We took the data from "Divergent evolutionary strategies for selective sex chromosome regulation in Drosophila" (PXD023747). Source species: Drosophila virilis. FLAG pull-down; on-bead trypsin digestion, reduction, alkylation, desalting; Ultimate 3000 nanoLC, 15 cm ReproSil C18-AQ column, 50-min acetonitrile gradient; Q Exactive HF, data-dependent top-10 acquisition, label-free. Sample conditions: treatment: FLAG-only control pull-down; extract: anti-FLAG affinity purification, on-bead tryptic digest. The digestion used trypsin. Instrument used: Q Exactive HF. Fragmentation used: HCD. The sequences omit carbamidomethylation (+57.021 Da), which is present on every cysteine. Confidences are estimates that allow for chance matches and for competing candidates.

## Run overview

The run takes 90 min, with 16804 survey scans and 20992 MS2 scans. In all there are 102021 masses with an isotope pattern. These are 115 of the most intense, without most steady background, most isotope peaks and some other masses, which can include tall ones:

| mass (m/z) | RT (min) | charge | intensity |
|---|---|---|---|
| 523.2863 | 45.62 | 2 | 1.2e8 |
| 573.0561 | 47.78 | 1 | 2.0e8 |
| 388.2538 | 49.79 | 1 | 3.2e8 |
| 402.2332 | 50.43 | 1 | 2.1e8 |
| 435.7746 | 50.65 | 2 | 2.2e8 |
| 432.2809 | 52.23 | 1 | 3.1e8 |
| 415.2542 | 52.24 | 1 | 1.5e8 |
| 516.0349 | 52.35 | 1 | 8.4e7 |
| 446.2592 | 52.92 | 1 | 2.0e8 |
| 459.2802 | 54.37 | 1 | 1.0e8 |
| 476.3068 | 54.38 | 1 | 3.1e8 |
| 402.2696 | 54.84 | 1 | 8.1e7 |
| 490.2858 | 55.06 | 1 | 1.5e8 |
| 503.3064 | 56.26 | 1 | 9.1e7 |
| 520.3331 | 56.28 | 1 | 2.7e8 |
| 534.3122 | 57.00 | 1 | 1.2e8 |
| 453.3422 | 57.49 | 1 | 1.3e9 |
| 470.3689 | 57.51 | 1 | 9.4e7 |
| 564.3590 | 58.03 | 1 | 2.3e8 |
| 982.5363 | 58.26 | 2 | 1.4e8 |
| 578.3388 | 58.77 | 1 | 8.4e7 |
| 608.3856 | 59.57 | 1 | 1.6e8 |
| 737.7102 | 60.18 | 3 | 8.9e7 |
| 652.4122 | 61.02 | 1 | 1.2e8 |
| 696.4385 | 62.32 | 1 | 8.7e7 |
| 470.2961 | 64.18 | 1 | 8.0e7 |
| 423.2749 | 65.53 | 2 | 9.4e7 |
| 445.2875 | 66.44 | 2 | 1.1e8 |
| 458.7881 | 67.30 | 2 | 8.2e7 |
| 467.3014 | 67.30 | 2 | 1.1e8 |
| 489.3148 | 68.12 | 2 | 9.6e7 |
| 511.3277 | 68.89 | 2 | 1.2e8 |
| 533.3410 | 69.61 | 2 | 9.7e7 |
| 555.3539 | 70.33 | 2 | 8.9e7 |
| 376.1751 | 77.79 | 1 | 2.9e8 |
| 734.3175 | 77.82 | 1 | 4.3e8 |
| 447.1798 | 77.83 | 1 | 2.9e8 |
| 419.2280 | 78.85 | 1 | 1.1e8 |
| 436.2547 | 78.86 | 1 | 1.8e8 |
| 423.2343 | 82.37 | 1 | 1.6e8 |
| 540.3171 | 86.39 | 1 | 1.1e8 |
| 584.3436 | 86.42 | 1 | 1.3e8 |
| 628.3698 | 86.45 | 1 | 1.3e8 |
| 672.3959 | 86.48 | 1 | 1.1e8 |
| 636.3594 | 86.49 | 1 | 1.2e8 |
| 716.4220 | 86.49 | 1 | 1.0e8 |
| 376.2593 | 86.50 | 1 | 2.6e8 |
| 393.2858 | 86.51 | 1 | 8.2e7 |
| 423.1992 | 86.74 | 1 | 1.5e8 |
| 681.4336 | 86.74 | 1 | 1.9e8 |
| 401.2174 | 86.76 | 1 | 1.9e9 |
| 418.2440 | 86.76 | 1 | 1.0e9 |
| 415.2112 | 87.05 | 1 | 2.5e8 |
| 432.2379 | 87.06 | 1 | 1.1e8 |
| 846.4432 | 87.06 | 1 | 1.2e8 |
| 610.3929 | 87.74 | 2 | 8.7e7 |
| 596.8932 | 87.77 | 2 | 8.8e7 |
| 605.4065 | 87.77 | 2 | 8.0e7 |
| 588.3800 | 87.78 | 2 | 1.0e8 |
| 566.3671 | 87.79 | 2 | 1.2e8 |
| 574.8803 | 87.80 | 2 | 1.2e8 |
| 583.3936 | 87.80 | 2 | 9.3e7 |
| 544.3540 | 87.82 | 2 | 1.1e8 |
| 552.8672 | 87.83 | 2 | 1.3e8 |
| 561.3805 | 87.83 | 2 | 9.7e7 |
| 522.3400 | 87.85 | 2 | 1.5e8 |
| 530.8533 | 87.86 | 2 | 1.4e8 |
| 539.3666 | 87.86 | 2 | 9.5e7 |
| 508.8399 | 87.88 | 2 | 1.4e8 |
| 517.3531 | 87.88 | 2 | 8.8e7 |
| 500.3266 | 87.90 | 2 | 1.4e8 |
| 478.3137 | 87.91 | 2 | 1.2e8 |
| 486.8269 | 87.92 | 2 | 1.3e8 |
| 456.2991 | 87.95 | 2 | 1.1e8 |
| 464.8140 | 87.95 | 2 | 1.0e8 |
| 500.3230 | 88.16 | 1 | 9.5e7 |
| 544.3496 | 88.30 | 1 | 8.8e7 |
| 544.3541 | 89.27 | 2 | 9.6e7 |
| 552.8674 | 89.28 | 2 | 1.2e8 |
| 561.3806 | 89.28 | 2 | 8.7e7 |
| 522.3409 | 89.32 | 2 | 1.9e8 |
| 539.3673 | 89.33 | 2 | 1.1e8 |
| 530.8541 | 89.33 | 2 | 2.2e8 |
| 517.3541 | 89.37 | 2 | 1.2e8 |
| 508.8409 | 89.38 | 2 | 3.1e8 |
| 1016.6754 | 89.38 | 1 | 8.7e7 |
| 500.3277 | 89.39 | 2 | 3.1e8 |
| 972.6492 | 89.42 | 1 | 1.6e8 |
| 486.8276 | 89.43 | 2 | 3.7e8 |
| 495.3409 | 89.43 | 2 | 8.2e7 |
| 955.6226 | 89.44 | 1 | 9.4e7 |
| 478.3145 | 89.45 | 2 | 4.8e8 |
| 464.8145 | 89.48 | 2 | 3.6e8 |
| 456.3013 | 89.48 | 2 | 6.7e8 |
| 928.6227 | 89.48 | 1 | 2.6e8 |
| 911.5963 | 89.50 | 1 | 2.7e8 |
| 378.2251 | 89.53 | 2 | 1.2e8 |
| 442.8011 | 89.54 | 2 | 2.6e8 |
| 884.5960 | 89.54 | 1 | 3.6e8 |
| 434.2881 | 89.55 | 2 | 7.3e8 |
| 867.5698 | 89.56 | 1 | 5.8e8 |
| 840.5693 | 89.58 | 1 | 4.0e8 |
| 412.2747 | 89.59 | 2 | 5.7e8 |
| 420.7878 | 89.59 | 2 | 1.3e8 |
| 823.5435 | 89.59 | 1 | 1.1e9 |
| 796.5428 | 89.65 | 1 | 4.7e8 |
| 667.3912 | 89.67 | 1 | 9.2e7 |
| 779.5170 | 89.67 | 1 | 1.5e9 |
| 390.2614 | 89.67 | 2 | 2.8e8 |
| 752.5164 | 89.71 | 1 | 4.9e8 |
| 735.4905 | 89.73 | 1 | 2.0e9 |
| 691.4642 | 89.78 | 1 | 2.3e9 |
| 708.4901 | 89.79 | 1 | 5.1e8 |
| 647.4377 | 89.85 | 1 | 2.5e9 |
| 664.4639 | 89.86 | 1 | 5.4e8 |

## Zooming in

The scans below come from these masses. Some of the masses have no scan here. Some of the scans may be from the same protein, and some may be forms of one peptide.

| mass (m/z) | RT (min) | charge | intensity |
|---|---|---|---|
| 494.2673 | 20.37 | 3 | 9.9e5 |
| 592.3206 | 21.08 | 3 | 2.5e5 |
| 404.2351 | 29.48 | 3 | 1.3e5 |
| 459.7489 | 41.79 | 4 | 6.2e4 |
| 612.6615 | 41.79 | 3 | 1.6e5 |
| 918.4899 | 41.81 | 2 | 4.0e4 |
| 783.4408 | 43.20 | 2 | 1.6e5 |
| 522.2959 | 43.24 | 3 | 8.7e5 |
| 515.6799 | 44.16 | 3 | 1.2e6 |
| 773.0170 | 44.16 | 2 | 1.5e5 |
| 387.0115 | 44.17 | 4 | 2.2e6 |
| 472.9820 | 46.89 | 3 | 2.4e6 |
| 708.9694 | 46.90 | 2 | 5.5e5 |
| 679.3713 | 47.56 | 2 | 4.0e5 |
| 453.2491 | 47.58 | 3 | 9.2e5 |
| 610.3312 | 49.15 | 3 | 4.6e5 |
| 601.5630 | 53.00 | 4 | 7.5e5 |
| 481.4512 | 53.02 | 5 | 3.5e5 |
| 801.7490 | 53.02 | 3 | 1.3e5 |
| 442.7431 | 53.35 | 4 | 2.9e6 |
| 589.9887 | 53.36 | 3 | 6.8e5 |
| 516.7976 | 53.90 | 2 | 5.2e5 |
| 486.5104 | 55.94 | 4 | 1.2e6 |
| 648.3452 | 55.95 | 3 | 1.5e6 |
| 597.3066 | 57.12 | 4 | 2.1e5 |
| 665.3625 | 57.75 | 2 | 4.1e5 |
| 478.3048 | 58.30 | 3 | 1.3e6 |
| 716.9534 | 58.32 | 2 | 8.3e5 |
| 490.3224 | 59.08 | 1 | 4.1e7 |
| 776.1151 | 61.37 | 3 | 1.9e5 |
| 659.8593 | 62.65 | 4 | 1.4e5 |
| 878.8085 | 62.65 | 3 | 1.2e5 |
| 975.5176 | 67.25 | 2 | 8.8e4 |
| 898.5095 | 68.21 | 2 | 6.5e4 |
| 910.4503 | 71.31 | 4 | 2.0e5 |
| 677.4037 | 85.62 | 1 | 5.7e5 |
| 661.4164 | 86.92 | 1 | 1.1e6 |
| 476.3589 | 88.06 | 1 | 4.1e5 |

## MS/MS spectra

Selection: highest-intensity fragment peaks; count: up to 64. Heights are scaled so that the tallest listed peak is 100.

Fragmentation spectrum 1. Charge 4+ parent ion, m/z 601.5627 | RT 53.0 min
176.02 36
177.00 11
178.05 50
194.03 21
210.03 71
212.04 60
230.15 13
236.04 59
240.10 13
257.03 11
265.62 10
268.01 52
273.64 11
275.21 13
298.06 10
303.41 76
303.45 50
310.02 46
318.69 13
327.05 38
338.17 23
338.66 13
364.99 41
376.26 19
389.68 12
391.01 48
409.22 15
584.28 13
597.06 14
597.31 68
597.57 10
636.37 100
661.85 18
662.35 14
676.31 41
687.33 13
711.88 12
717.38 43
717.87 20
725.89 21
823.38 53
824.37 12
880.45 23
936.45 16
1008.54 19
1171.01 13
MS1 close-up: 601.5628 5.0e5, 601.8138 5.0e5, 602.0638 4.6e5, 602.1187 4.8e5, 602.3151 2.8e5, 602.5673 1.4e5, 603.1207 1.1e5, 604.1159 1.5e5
Candidate sequences:
1) QQGLHEFIQSNIKEDPYTKK (good, 90%)
Peaks accounted for: y2 = 275.21, y3 = 376.26, y5 = 636.37, y5²⁺ = 318.69, y7 = 880.45, y8 = 1008.54, y11²⁺ = 661.85, y12²⁺ = 725.89, y12-NH3²⁺ = 717.38, b2-NH3 = 240.10, b4-H2O = 409.22, b5-H2O²⁺ = 273.64, b6-NH3 = 676.31, b6-H2O²⁺ = 338.17, b6-NH3²⁺ = 338.66, b7-NH3 = 823.38, precursor-H2O⁴⁺ = 597.06, precursor-NH3⁴⁺ = 597.31, precursor-NH3⁴⁺ 13C = 597.57

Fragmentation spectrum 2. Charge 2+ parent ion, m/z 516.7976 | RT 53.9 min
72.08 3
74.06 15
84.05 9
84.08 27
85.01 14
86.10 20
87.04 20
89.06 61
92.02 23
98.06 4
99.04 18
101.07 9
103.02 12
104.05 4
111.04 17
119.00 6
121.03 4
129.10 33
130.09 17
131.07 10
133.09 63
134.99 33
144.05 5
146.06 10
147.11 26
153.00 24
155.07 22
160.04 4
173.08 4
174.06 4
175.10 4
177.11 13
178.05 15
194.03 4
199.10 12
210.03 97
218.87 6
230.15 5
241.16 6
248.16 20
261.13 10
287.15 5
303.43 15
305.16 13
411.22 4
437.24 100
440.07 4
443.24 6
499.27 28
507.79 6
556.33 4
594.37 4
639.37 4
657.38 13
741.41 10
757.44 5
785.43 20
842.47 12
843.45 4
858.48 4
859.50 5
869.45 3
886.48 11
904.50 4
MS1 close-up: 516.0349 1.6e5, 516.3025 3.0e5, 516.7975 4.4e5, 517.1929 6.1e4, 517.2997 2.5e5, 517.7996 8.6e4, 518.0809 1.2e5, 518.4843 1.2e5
Candidate sequences:
1) (+42.01)-MLRITQTK (firm, 99%)
Peaks accounted for: y1 = 147.11, y2 = 248.16, b1 = 174.06, b3 = 443.24, b4 = 556.33, b5 = 657.38, b6 = 785.43, b7 = 886.48, y1-H2O = 129.10, y1-NH3 = 130.09, y2-H2O = 230.15, b5-H2O = 639.37, b7-NH3 = 869.45, a1 = 146.06, a6 = 757.44, a7 = 858.48, precursor-H2O²⁺ = 507.79, imm(T) = 74.06, imm(Q-NH3) = 84.05, imm(K-NH3) = 84.08, imm(L/I) = 86.10, imm(Q) = 101.07, imm(M) = 104.05

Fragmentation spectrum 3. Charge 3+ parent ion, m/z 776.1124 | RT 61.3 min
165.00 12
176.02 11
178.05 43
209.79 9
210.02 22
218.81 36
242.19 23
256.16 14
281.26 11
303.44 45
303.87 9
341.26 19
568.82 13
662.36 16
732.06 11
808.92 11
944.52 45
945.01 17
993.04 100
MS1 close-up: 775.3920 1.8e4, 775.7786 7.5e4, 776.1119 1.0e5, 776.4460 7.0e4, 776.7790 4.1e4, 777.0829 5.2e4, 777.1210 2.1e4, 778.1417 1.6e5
Candidate sequences:
1) LKVPPPINQFSQTLDKTTAVK isolated at M+1 (tentative, 60%)
Peaks accounted for: y17²⁺ = 944.52, y18²⁺ = 993.04, y18³⁺ = 662.36, b2 = 242.19, b3 = 341.26

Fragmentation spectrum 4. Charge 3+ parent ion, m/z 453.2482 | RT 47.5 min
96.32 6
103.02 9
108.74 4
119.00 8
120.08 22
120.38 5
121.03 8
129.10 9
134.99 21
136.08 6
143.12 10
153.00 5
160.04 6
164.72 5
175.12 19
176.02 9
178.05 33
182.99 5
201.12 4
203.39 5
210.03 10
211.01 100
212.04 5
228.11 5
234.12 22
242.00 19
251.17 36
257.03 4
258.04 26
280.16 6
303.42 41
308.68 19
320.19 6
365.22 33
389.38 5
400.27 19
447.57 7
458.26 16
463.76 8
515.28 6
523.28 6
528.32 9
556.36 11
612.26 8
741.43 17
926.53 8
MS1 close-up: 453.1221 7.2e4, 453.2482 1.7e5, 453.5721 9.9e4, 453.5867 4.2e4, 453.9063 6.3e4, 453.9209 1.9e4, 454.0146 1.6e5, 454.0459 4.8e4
Candidate sequences:
1) NFGIGQNVQPKR (good, 90%)
Peaks accounted for: y1 = 175.12, y3 = 400.27, y4 = 528.32, y6 = 741.43, y8 = 926.53, y8²⁺ = 463.76, a2 = 234.12, precursor-NH3³⁺ = 447.57, imm(F) = 120.08

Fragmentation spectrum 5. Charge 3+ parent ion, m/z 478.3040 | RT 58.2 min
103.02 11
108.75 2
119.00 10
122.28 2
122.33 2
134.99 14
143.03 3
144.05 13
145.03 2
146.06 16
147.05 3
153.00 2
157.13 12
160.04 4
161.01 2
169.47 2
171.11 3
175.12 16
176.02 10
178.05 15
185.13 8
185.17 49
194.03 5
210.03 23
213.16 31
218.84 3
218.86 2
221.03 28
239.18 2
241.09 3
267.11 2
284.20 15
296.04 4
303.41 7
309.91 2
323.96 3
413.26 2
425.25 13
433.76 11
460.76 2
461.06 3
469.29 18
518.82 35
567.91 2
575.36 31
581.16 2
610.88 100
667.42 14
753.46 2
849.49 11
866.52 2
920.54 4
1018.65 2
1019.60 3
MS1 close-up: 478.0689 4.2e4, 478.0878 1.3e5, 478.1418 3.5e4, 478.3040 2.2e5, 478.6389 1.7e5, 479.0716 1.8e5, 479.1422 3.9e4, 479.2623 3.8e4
Candidate sequences:
1) VLAIVAPPRELVR (firm, 99%)
Peaks accounted for: y1 = 175.12, y7 = 866.52, y7²⁺ = 433.76, y8²⁺ = 469.29, y9²⁺ = 518.82, y10²⁺ = 575.36, y11²⁺ = 610.88, y12²⁺ = 667.42, b2 = 213.16, b3 = 284.20, y7-NH3 = 849.49, y7-NH3²⁺ = 425.25, y8-NH3 = 920.54, y9-NH3 = 1019.60, a2 = 185.17, internal LA-CO = 157.13, internal VA = 171.11, internal LA = 185.13

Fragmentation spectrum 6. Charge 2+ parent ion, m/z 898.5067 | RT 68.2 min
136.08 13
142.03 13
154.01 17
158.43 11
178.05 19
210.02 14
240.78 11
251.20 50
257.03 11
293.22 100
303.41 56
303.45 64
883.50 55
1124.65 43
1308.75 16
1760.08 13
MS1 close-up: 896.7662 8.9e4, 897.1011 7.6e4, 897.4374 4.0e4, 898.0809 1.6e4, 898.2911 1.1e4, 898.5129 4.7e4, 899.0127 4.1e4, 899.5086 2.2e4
Candidate sequences:
1) NPYLALAAVPLEQQLR (tentative, 60%)
Peaks accounted for: y7 = 883.50, y10 = 1124.65, y12 = 1308.75, imm(Y) = 136.08

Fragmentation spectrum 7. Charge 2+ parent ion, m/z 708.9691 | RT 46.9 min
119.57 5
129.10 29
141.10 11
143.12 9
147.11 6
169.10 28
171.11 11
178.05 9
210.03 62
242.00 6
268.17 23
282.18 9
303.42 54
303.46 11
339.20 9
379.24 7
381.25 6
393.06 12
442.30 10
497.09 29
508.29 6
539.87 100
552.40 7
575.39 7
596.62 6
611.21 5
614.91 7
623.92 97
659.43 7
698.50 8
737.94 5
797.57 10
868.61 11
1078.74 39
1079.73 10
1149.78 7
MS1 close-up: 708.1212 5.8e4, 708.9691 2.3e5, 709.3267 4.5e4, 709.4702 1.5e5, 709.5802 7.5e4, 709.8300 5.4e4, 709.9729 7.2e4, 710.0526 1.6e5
Candidate sequences:
1) VAPAPLAVKKPVVK (firm, 99%)
Peaks accounted for: y1 = 147.11, y4 = 442.30, y6 = 698.50, y7 = 797.57, y8 = 868.61, y10 = 1078.74, y10²⁺ = 539.87, y11 = 1149.78, y11²⁺ = 575.39, y12²⁺ = 623.92, y13²⁺ = 659.43, b2 = 171.11, b3 = 268.17, b4 = 339.20, y1-H2O = 129.10, a2 = 143.12, internal AP-CO = 141.10, internal AP = 169.10, internal APL = 282.18, internal PLAV = 381.25

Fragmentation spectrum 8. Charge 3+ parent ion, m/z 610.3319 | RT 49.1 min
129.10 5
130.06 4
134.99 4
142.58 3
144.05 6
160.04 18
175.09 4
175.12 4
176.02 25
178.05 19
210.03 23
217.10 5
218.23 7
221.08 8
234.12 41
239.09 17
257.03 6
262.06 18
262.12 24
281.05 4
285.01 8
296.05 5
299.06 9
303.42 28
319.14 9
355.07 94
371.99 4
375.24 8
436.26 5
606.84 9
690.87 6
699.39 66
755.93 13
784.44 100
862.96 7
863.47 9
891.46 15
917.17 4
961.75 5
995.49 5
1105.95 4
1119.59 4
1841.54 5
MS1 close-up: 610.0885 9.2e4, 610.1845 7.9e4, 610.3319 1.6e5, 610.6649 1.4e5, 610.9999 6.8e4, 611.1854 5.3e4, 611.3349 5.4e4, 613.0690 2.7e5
Candidate sequences:
1) NFGIGQNVQPKRDLSR (good, 90%)
Peaks accounted for: y1 = 175.12, y3 = 375.24, y7²⁺ = 436.26, y10²⁺ = 606.84, y12²⁺ = 699.39, y13²⁺ = 755.93, y14²⁺ = 784.44, b2 = 262.12, b3 = 319.14, y12-NH3²⁺ = 690.87, a2 = 234.12

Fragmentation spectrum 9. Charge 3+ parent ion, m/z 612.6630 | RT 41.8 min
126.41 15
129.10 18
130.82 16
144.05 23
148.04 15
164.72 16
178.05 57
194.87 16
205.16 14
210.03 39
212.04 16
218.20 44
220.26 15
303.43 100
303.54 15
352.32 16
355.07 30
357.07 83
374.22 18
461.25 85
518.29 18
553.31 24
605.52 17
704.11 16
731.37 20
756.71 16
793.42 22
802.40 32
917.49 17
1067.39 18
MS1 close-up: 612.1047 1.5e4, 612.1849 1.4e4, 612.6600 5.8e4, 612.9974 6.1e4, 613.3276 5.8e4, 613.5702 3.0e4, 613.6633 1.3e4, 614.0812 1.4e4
Candidate sequences:
1) VAVRETHQIAEAQQQK (good, 90%)
Peaks accounted for: y6 = 731.37, y7 = 802.40, b7 = 793.42, b8²⁺ = 461.25, b10²⁺ = 553.31, y1-H2O = 129.10

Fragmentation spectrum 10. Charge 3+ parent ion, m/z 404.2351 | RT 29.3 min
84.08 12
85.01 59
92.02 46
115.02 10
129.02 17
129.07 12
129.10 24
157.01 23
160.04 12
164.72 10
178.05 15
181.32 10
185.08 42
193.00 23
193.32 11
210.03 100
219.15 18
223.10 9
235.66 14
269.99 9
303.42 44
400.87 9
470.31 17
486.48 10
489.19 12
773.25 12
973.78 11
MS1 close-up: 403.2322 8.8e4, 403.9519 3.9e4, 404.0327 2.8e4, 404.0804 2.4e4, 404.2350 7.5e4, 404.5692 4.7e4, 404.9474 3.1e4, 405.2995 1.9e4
Candidate sequences:
1) QQSTKPAPVVR (tentative, 45%)
Peaks accounted for: y4 = 470.31, y4²⁺ = 235.66, imm(K-NH3) = 84.08

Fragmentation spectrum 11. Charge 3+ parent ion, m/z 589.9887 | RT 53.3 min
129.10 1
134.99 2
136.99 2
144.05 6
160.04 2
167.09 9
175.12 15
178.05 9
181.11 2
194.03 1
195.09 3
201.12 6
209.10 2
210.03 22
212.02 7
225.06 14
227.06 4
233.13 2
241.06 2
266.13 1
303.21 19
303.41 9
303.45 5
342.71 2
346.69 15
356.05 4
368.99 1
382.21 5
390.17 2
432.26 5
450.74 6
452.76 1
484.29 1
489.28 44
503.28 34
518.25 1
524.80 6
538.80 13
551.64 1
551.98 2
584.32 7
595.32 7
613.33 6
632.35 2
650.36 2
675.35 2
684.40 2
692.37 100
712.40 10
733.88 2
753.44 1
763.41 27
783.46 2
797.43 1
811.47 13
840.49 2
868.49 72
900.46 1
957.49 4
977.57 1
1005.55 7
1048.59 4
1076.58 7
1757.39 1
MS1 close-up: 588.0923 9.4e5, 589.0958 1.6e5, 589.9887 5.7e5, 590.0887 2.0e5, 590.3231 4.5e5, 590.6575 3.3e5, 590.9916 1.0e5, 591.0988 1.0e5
Candidate sequences:
1) DLVREVVGHAPYEKR (firm, 99%)
Peaks accounted for: y1 = 175.12, y2 = 303.21, y3 = 432.26, y4 = 595.32, y5 = 692.37, y5²⁺ = 346.69, y6 = 763.41, y6²⁺ = 382.21, y7 = 900.46, y7²⁺ = 450.74, y8 = 957.49, b4 = 484.29, b5 = 613.33, b6 = 712.40, b7 = 811.47, b8 = 868.49, b9 = 1005.55, b9²⁺ = 503.28, b10 = 1076.58, b10²⁺ = 538.80, b14²⁺ = 797.43, y5-NH3 = 675.35, a2 = 201.12, a6 = 684.40, a10 = 1048.59, precursor-NH3³⁺ = 584.32, internal GH-CO = 167.09, internal HA-CO = 181.11, internal GH = 195.09, internal HA = 209.10, internal GHA = 266.13, internal PYE = 390.17

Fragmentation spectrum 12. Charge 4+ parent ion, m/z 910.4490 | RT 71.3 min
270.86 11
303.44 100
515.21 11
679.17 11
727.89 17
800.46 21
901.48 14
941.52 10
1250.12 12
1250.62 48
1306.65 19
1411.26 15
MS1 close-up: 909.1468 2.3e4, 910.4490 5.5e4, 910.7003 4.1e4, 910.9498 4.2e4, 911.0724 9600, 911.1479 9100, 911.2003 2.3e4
Candidate sequences:
1) DGENVFGVAHIYASFNDTFVHVTDLSGRETIAR isolated at M+1 (tentative, 60%)
Peaks accounted for: y13²⁺ = 727.89, y16²⁺ = 901.48, y22²⁺ = 1250.12, y23²⁺ = 1306.65, b5 = 515.21, y22²⁺ 13C = 1250.62

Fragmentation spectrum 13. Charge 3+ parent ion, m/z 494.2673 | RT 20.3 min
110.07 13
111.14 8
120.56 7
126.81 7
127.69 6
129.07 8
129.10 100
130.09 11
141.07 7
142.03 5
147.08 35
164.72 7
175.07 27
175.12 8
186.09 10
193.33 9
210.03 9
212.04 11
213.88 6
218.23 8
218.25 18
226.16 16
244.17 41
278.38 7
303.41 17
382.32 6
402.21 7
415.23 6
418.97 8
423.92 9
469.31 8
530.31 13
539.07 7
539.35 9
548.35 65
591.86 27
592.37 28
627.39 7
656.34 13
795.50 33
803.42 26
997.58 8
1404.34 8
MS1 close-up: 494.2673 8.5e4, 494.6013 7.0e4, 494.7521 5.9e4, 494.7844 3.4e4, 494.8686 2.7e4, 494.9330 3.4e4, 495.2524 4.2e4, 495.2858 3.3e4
Candidate sequences: not identified

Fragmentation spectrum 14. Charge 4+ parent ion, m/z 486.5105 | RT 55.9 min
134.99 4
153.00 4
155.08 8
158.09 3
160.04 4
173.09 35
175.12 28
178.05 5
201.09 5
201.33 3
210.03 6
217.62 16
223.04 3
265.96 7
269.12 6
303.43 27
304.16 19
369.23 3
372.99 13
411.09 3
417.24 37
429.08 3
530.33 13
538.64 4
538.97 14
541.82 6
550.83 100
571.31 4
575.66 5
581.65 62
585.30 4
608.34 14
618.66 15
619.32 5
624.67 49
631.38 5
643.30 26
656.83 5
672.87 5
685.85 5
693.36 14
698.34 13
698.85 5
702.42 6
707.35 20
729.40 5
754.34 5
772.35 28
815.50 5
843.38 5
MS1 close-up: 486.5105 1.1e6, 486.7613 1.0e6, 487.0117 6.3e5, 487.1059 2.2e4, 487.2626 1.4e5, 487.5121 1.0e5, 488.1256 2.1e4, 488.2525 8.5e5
Candidate sequences:
1) AEERLEDERLATIIER (firm, 99%)
Peaks accounted for: y1 = 175.12, y2 = 304.16, y3 = 417.24, y4 = 530.33, y5 = 631.38, y6 = 702.42, y7 = 815.50, y9²⁺ = 550.83, y10²⁺ = 608.34, y11²⁺ = 672.87, y12²⁺ = 729.40, y13³⁺ = 538.64, y14³⁺ = 581.65, y15³⁺ = 624.67, b2 = 201.09, b7 = 843.38, b11²⁺ = 656.83, b12²⁺ = 707.35, y1-NH3 = 158.09, y9-H2O²⁺ = 541.82, b12-H2O²⁺ = 698.34, a2 = 173.09

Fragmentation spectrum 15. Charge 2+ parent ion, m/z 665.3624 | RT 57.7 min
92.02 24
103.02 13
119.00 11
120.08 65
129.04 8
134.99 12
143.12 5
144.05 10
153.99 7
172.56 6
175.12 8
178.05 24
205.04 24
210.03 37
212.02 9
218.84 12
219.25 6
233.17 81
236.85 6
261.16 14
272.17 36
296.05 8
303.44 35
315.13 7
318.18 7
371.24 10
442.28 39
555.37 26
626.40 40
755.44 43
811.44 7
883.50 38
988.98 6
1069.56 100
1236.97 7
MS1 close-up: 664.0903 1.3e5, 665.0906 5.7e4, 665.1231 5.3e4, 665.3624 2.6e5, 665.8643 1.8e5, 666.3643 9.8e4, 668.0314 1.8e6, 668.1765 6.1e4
Candidate sequences:
1) FLGEQEAIAVPR (firm, 99%)
Peaks accounted for: y1 = 175.12, y2 = 272.17, y3 = 371.24, y4 = 442.28, y5 = 555.37, y6 = 626.40, y7 = 755.44, y8 = 883.50, y10 = 1069.56, b2 = 261.16, b3 = 318.18, a2 = 233.17, imm(F) = 120.08

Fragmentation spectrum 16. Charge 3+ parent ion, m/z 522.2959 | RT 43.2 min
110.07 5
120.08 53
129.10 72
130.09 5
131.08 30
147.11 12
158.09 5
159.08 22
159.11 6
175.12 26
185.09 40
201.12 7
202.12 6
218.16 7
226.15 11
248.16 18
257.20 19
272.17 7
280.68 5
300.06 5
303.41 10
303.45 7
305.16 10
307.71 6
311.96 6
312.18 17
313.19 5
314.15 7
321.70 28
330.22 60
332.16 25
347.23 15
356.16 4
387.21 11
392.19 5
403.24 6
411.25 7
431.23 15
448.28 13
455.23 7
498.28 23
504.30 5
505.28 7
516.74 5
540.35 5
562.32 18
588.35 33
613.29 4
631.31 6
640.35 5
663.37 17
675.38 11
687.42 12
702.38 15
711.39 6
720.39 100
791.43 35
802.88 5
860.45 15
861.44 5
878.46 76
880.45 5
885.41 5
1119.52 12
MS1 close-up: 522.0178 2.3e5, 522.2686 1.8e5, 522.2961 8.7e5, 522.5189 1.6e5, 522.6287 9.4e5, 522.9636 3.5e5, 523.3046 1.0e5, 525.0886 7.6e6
Candidate sequences:
1) KKPSFVSAGTNTVTK (firm, 99%)
Peaks accounted for: y1 = 147.11, y2 = 248.16, y3 = 347.23, y4 = 448.28, y5 = 562.32, y6 = 663.37, y7 = 720.39, y8 = 791.43, y9 = 878.46, b2 = 257.20, b2²⁺ = 129.10, b5 = 588.35, b6 = 687.42, y1-NH3 = 130.09, y7-H2O = 702.38, y8-H2O²⁺ = 387.21, y9-H2O = 860.45, y9-NH3 = 861.44, internal SA-CO = 131.08, internal SA = 159.08, internal PS = 185.09, internal TV = 201.12, internal KP = 226.15, internal KPS = 313.19, internal PSF-H2O = 314.15, internal PSF = 332.16, internal PSFV = 431.23, imm(F) = 120.08

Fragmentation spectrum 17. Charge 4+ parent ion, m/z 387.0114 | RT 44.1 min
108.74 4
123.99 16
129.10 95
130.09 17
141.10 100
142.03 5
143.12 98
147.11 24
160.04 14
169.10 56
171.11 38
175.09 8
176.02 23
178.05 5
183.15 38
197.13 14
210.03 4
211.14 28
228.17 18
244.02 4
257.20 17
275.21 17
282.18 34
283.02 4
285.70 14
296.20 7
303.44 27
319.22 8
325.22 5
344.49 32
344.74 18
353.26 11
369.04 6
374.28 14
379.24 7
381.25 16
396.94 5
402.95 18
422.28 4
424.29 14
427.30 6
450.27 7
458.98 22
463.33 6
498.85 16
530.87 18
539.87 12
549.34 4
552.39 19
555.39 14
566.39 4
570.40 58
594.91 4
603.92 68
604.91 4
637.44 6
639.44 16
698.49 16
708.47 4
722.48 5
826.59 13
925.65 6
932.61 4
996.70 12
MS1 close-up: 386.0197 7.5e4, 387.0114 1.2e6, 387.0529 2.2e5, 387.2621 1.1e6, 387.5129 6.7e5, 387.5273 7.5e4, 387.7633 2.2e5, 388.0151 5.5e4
Against scan 7, this peptide measures about 128.09 Da heavier. Shared peaks include that scan's b2 and y1. Moved by the same mass, divided by the ion's charge: scan 7's y4 to 570.40 (y5 here), y6 to 826.59 (y7 here), y7 to 925.65 (y8 here), y8 to 996.70 (y9 here), y10²⁺ to 603.92 (y11²⁺ here).
Candidate sequences:
1) VAPAPLAVKKPVVKK (firm, 99%)
Peaks accounted for: y1 = 147.11, y2 = 275.21, y3 = 374.28, y5 = 570.40, y5²⁺ = 285.70, y6 = 698.49, y7 = 826.59, y8 = 925.65, y8²⁺ = 463.33, y9 = 996.70, y9²⁺ = 498.85, y10²⁺ = 555.39, y11²⁺ = 603.92, y11³⁺ = 402.95, y12²⁺ = 639.44, y13³⁺ = 458.98, y13⁴⁺ = 344.49, b2 = 171.11, b6 = 549.34, y1-H2O = 129.10, y1-NH3 = 130.09, y2-H2O = 257.20, a2 = 143.12, internal APL = 282.18, internal PVV = 296.20, internal KPV = 325.22, internal PAPL = 379.24, internal PLAV = 381.25, internal KPVV = 424.29, internal AVKK = 427.30, internal PAPLA = 450.27, internal PLAVKK = 637.44, y13⁴⁺ 13C = 344.74

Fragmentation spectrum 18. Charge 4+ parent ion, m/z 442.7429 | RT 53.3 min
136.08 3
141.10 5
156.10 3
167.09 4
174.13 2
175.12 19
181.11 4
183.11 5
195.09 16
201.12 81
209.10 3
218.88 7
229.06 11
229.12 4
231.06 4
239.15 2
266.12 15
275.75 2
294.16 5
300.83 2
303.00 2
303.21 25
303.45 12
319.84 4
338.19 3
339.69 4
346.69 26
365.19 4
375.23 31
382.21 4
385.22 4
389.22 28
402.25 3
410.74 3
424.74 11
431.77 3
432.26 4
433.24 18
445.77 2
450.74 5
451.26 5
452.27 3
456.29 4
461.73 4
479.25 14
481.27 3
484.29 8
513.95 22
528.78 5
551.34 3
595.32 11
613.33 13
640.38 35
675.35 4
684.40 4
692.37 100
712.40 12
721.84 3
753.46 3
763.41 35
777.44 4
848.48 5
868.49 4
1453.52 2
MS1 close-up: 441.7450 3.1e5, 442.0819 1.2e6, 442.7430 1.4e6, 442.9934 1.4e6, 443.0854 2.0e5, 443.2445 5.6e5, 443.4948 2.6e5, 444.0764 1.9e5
Same neutral mass as scan 11, in a different charge state and at about the same time. The peaks in common include that scan's y2, y3, y4, y5, y5²⁺, y6, y6²⁺ and y7²⁺.
Candidate sequences:
1) DLVREVVGHAPYEKR (firm, 99%)
Peaks accounted for: y1 = 175.12, y2 = 303.21, y3 = 432.26, y4 = 595.32, y5 = 692.37, y5²⁺ = 346.69, y6 = 763.41, y6²⁺ = 382.21, y7²⁺ = 450.74, y7³⁺ = 300.83, y8²⁺ = 479.25, y8³⁺ = 319.84, y9²⁺ = 528.78, y13³⁺ = 513.95, b2 = 229.12, b4 = 484.29, b5 = 613.33, b6 = 712.40, b8 = 868.49, y5-NH3 = 675.35, a2 = 201.12, a4 = 456.29, a6 = 684.40, internal GH-CO = 167.09, internal HA-CO = 181.11, internal GH = 195.09, internal HA = 209.10, internal GHA = 266.12, internal VGH = 294.16, internal VGHA = 365.19, internal VRE = 385.22, imm(Y) = 136.08

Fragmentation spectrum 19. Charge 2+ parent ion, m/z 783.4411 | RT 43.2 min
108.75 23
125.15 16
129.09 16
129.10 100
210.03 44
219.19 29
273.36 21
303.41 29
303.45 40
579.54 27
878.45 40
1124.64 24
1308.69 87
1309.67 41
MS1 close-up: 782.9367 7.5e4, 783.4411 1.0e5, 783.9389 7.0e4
Candidate sequences:
1) KKPSFVSAGTNTVTK isolated at M+1 (tentative, 60%)
Peaks accounted for: y9 = 878.45, y13 = 1308.69, y1-H2O = 129.10

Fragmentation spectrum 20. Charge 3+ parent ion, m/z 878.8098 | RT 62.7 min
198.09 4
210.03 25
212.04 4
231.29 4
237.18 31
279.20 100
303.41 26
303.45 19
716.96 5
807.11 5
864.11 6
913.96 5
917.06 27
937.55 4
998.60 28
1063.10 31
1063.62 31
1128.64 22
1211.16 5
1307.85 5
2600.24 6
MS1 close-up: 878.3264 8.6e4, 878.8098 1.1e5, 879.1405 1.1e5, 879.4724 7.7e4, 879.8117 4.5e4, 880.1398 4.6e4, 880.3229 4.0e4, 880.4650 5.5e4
Candidate sequences:
1) GSAYMEYGNTKVLAIVAPPRELVR (good, 90%)
Peaks accounted for: y8 = 937.55, y13²⁺ = 716.96, y17²⁺ = 917.06, y18²⁺ = 998.60, y19²⁺ = 1063.10, y20²⁺ = 1128.64, b3-H2O = 198.09

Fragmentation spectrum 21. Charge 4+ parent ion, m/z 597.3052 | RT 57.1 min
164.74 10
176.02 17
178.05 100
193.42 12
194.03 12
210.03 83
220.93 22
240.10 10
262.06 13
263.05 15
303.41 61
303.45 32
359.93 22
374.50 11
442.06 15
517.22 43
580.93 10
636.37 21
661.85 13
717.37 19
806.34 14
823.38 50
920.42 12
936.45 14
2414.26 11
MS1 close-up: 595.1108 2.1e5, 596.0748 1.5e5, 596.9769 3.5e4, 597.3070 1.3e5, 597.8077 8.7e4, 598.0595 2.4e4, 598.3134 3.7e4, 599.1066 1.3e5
Candidate sequences:
1) (-17.03)-QQGLHEFIQSNIKEDPYTKK (good, 90%)
Peaks accounted for: y5 = 636.37, y11²⁺ = 661.85, b2 = 240.10, b7 = 823.38, b8 = 936.45, y12-NH3²⁺ = 717.37, b7-NH3 = 806.34

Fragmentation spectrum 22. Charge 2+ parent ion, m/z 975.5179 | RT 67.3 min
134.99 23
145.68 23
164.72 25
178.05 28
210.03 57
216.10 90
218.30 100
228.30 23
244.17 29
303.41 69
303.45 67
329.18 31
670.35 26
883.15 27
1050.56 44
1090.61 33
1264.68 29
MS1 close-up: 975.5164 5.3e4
Candidate sequences:
1) NTLLDGATIAEQLYTTPK isolated at M+1 (good, 90%)
Peaks accounted for: y2 = 244.17, y9 = 1050.56, y11 = 1264.68, b2 = 216.10, b3 = 329.18

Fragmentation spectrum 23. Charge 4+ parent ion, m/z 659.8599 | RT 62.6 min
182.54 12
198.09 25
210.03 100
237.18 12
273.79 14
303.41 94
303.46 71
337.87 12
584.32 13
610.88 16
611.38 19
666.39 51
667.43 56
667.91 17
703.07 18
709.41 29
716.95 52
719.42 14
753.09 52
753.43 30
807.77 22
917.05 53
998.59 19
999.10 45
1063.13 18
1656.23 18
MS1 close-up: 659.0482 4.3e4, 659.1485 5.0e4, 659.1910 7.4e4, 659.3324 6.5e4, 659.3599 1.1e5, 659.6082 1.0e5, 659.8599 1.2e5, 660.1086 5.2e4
Candidate sequences:
1) GSAYMEYGNTKVLAIVAPPRELVR isolated at M+2 (good, 90%)
Peaks accounted for: y11²⁺ = 610.88, y12²⁺ = 667.43, y13²⁺ = 716.95, y17²⁺ = 917.05, y18²⁺ = 998.59, y19²⁺ = 1063.13, b3-H2O = 198.09, y11²⁺ 13C = 611.38

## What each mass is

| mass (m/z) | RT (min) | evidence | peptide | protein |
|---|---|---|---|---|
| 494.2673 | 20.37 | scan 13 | not assigned | - |
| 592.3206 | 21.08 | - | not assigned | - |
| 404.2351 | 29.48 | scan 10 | QQSTKPAPVVR (only a guess) | Uncharacterized protein, isoform C (A0A0Q9WHR6), if the peptide is right |
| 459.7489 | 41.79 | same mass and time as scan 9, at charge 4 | VAVRETHQIAEAQQQK | Uncharacterized protein, isoform C (A0A0Q9WHR6) |
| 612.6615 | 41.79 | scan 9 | VAVRETHQIAEAQQQK | Uncharacterized protein, isoform C (A0A0Q9WHR6) |
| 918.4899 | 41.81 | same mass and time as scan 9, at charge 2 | VAVRETHQIAEAQQQK | Uncharacterized protein, isoform C (A0A0Q9WHR6) |
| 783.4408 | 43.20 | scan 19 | KKPSFVSAGTNTVTK isolated at M+1 (uncertain) | 60S ribosomal protein L7a (B4M825), if the peptide is right |
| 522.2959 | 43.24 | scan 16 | KKPSFVSAGTNTVTK | 60S ribosomal protein L7a (B4M825) |
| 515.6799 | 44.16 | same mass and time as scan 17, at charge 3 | VAPAPLAVKKPVVKK | 60S ribosomal protein L7a (B4M825) |
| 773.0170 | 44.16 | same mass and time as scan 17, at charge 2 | VAPAPLAVKKPVVKK | 60S ribosomal protein L7a (B4M825) |
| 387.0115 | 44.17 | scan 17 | VAPAPLAVKKPVVKK | 60S ribosomal protein L7a (B4M825) |
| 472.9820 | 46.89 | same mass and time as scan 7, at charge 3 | VAPAPLAVKKPVVK | 60S ribosomal protein L7a (B4M825) |
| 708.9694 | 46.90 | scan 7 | VAPAPLAVKKPVVK | 60S ribosomal protein L7a (B4M825) |
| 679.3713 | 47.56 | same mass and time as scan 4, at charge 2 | NFGIGQNVQPKR | 60S ribosomal protein L7a (B4M825) |
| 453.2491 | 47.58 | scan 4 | NFGIGQNVQPKR | 60S ribosomal protein L7a (B4M825) |
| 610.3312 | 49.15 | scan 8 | NFGIGQNVQPKRDLSR | 60S ribosomal protein L7a (B4M825) |
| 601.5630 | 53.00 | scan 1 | QQGLHEFIQSNIKEDPYTKK | Exoribonuclease phosphorolytic domain-containing protein (B4LBL6) |
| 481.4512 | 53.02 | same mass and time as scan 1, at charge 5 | QQGLHEFIQSNIKEDPYTKK | Exoribonuclease phosphorolytic domain-containing protein (B4LBL6) |
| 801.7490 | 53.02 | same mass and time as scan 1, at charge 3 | QQGLHEFIQSNIKEDPYTKK | Exoribonuclease phosphorolytic domain-containing protein (B4LBL6) |
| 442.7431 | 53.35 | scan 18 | DLVREVVGHAPYEKR | 60S ribosomal protein L36 (B4MEG0) |
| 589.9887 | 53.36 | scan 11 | DLVREVVGHAPYEKR | 60S ribosomal protein L36 (B4MEG0) |
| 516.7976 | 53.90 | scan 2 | (+42.01)-MLRITQTK | Exoribonuclease phosphorolytic domain-containing protein (B4LBL6) |
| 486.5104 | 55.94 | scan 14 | AEERLEDERLATIIER | Exoribonuclease phosphorolytic domain-containing protein (B4LBL6) |
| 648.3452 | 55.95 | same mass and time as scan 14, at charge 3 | AEERLEDERLATIIER | Exoribonuclease phosphorolytic domain-containing protein (B4LBL6) |
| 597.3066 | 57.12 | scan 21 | (-17.03)-QQGLHEFIQSNIKEDPYTKK | Exoribonuclease phosphorolytic domain-containing protein (B4LBL6) |
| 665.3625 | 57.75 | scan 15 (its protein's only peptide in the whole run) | FLGEQEAIAVPR | Uncharacterized protein (B4LCU4) (rests on one peptide) |
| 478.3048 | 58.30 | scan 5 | VLAIVAPPRELVR | Exoribonuclease phosphorolytic domain-containing protein (B4LBL6) |
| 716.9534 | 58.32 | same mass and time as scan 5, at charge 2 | VLAIVAPPRELVR | Exoribonuclease phosphorolytic domain-containing protein (B4LBL6) |
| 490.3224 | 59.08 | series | likely an ethoxylated polymer, in a series with steps of C2H4O | - |
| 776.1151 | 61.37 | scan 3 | LKVPPPINQFSQTLDKTTAVK isolated at M+1 (uncertain) | 60S ribosomal protein L7a (B4M825), if the peptide is right |
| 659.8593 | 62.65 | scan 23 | GSAYMEYGNTKVLAIVAPPRELVR isolated at M+2 | Exoribonuclease phosphorolytic domain-containing protein (B4LBL6) |
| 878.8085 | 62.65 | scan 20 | GSAYMEYGNTKVLAIVAPPRELVR | Exoribonuclease phosphorolytic domain-containing protein (B4LBL6) |
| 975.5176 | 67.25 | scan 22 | NTLLDGATIAEQLYTTPK isolated at M+1 | Exoribonuclease phosphorolytic domain-containing protein (B4LBL6) |
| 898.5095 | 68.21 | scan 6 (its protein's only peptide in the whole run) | NPYLALAAVPLEQQLR (uncertain) | SHSP domain-containing protein (B4LGS8), if the peptide is right (rests on one peptide) |
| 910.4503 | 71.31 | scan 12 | DGENVFGVAHIYASFNDTFVHVTDLSGRETIAR isolated at M+1 (uncertain) | 40S ribosomal protein S14a (B4M2G0), if the peptide is right |
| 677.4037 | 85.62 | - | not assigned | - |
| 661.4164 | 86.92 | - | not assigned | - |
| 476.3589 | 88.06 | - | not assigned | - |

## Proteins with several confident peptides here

- Scans 1, 2, 5, 14, 20, 21, 22 and 23: 6 peptides of Exoribonuclease phosphorolytic domain-containing protein (Dvir\GJ13996, B4LBL6). These scans cover residues 1-26, 60-83, 292-307 and 310-329 of its 329 residues.
- Scans 4, 7, 8, 16 and 17: 5 peptides of 60S ribosomal protein L7a (Dvir\GJ16679, B4M825). These scans cover residues 17-31, 43-58 and 136-150 of its 271 residues. Scans 3 and 19 may belong here too.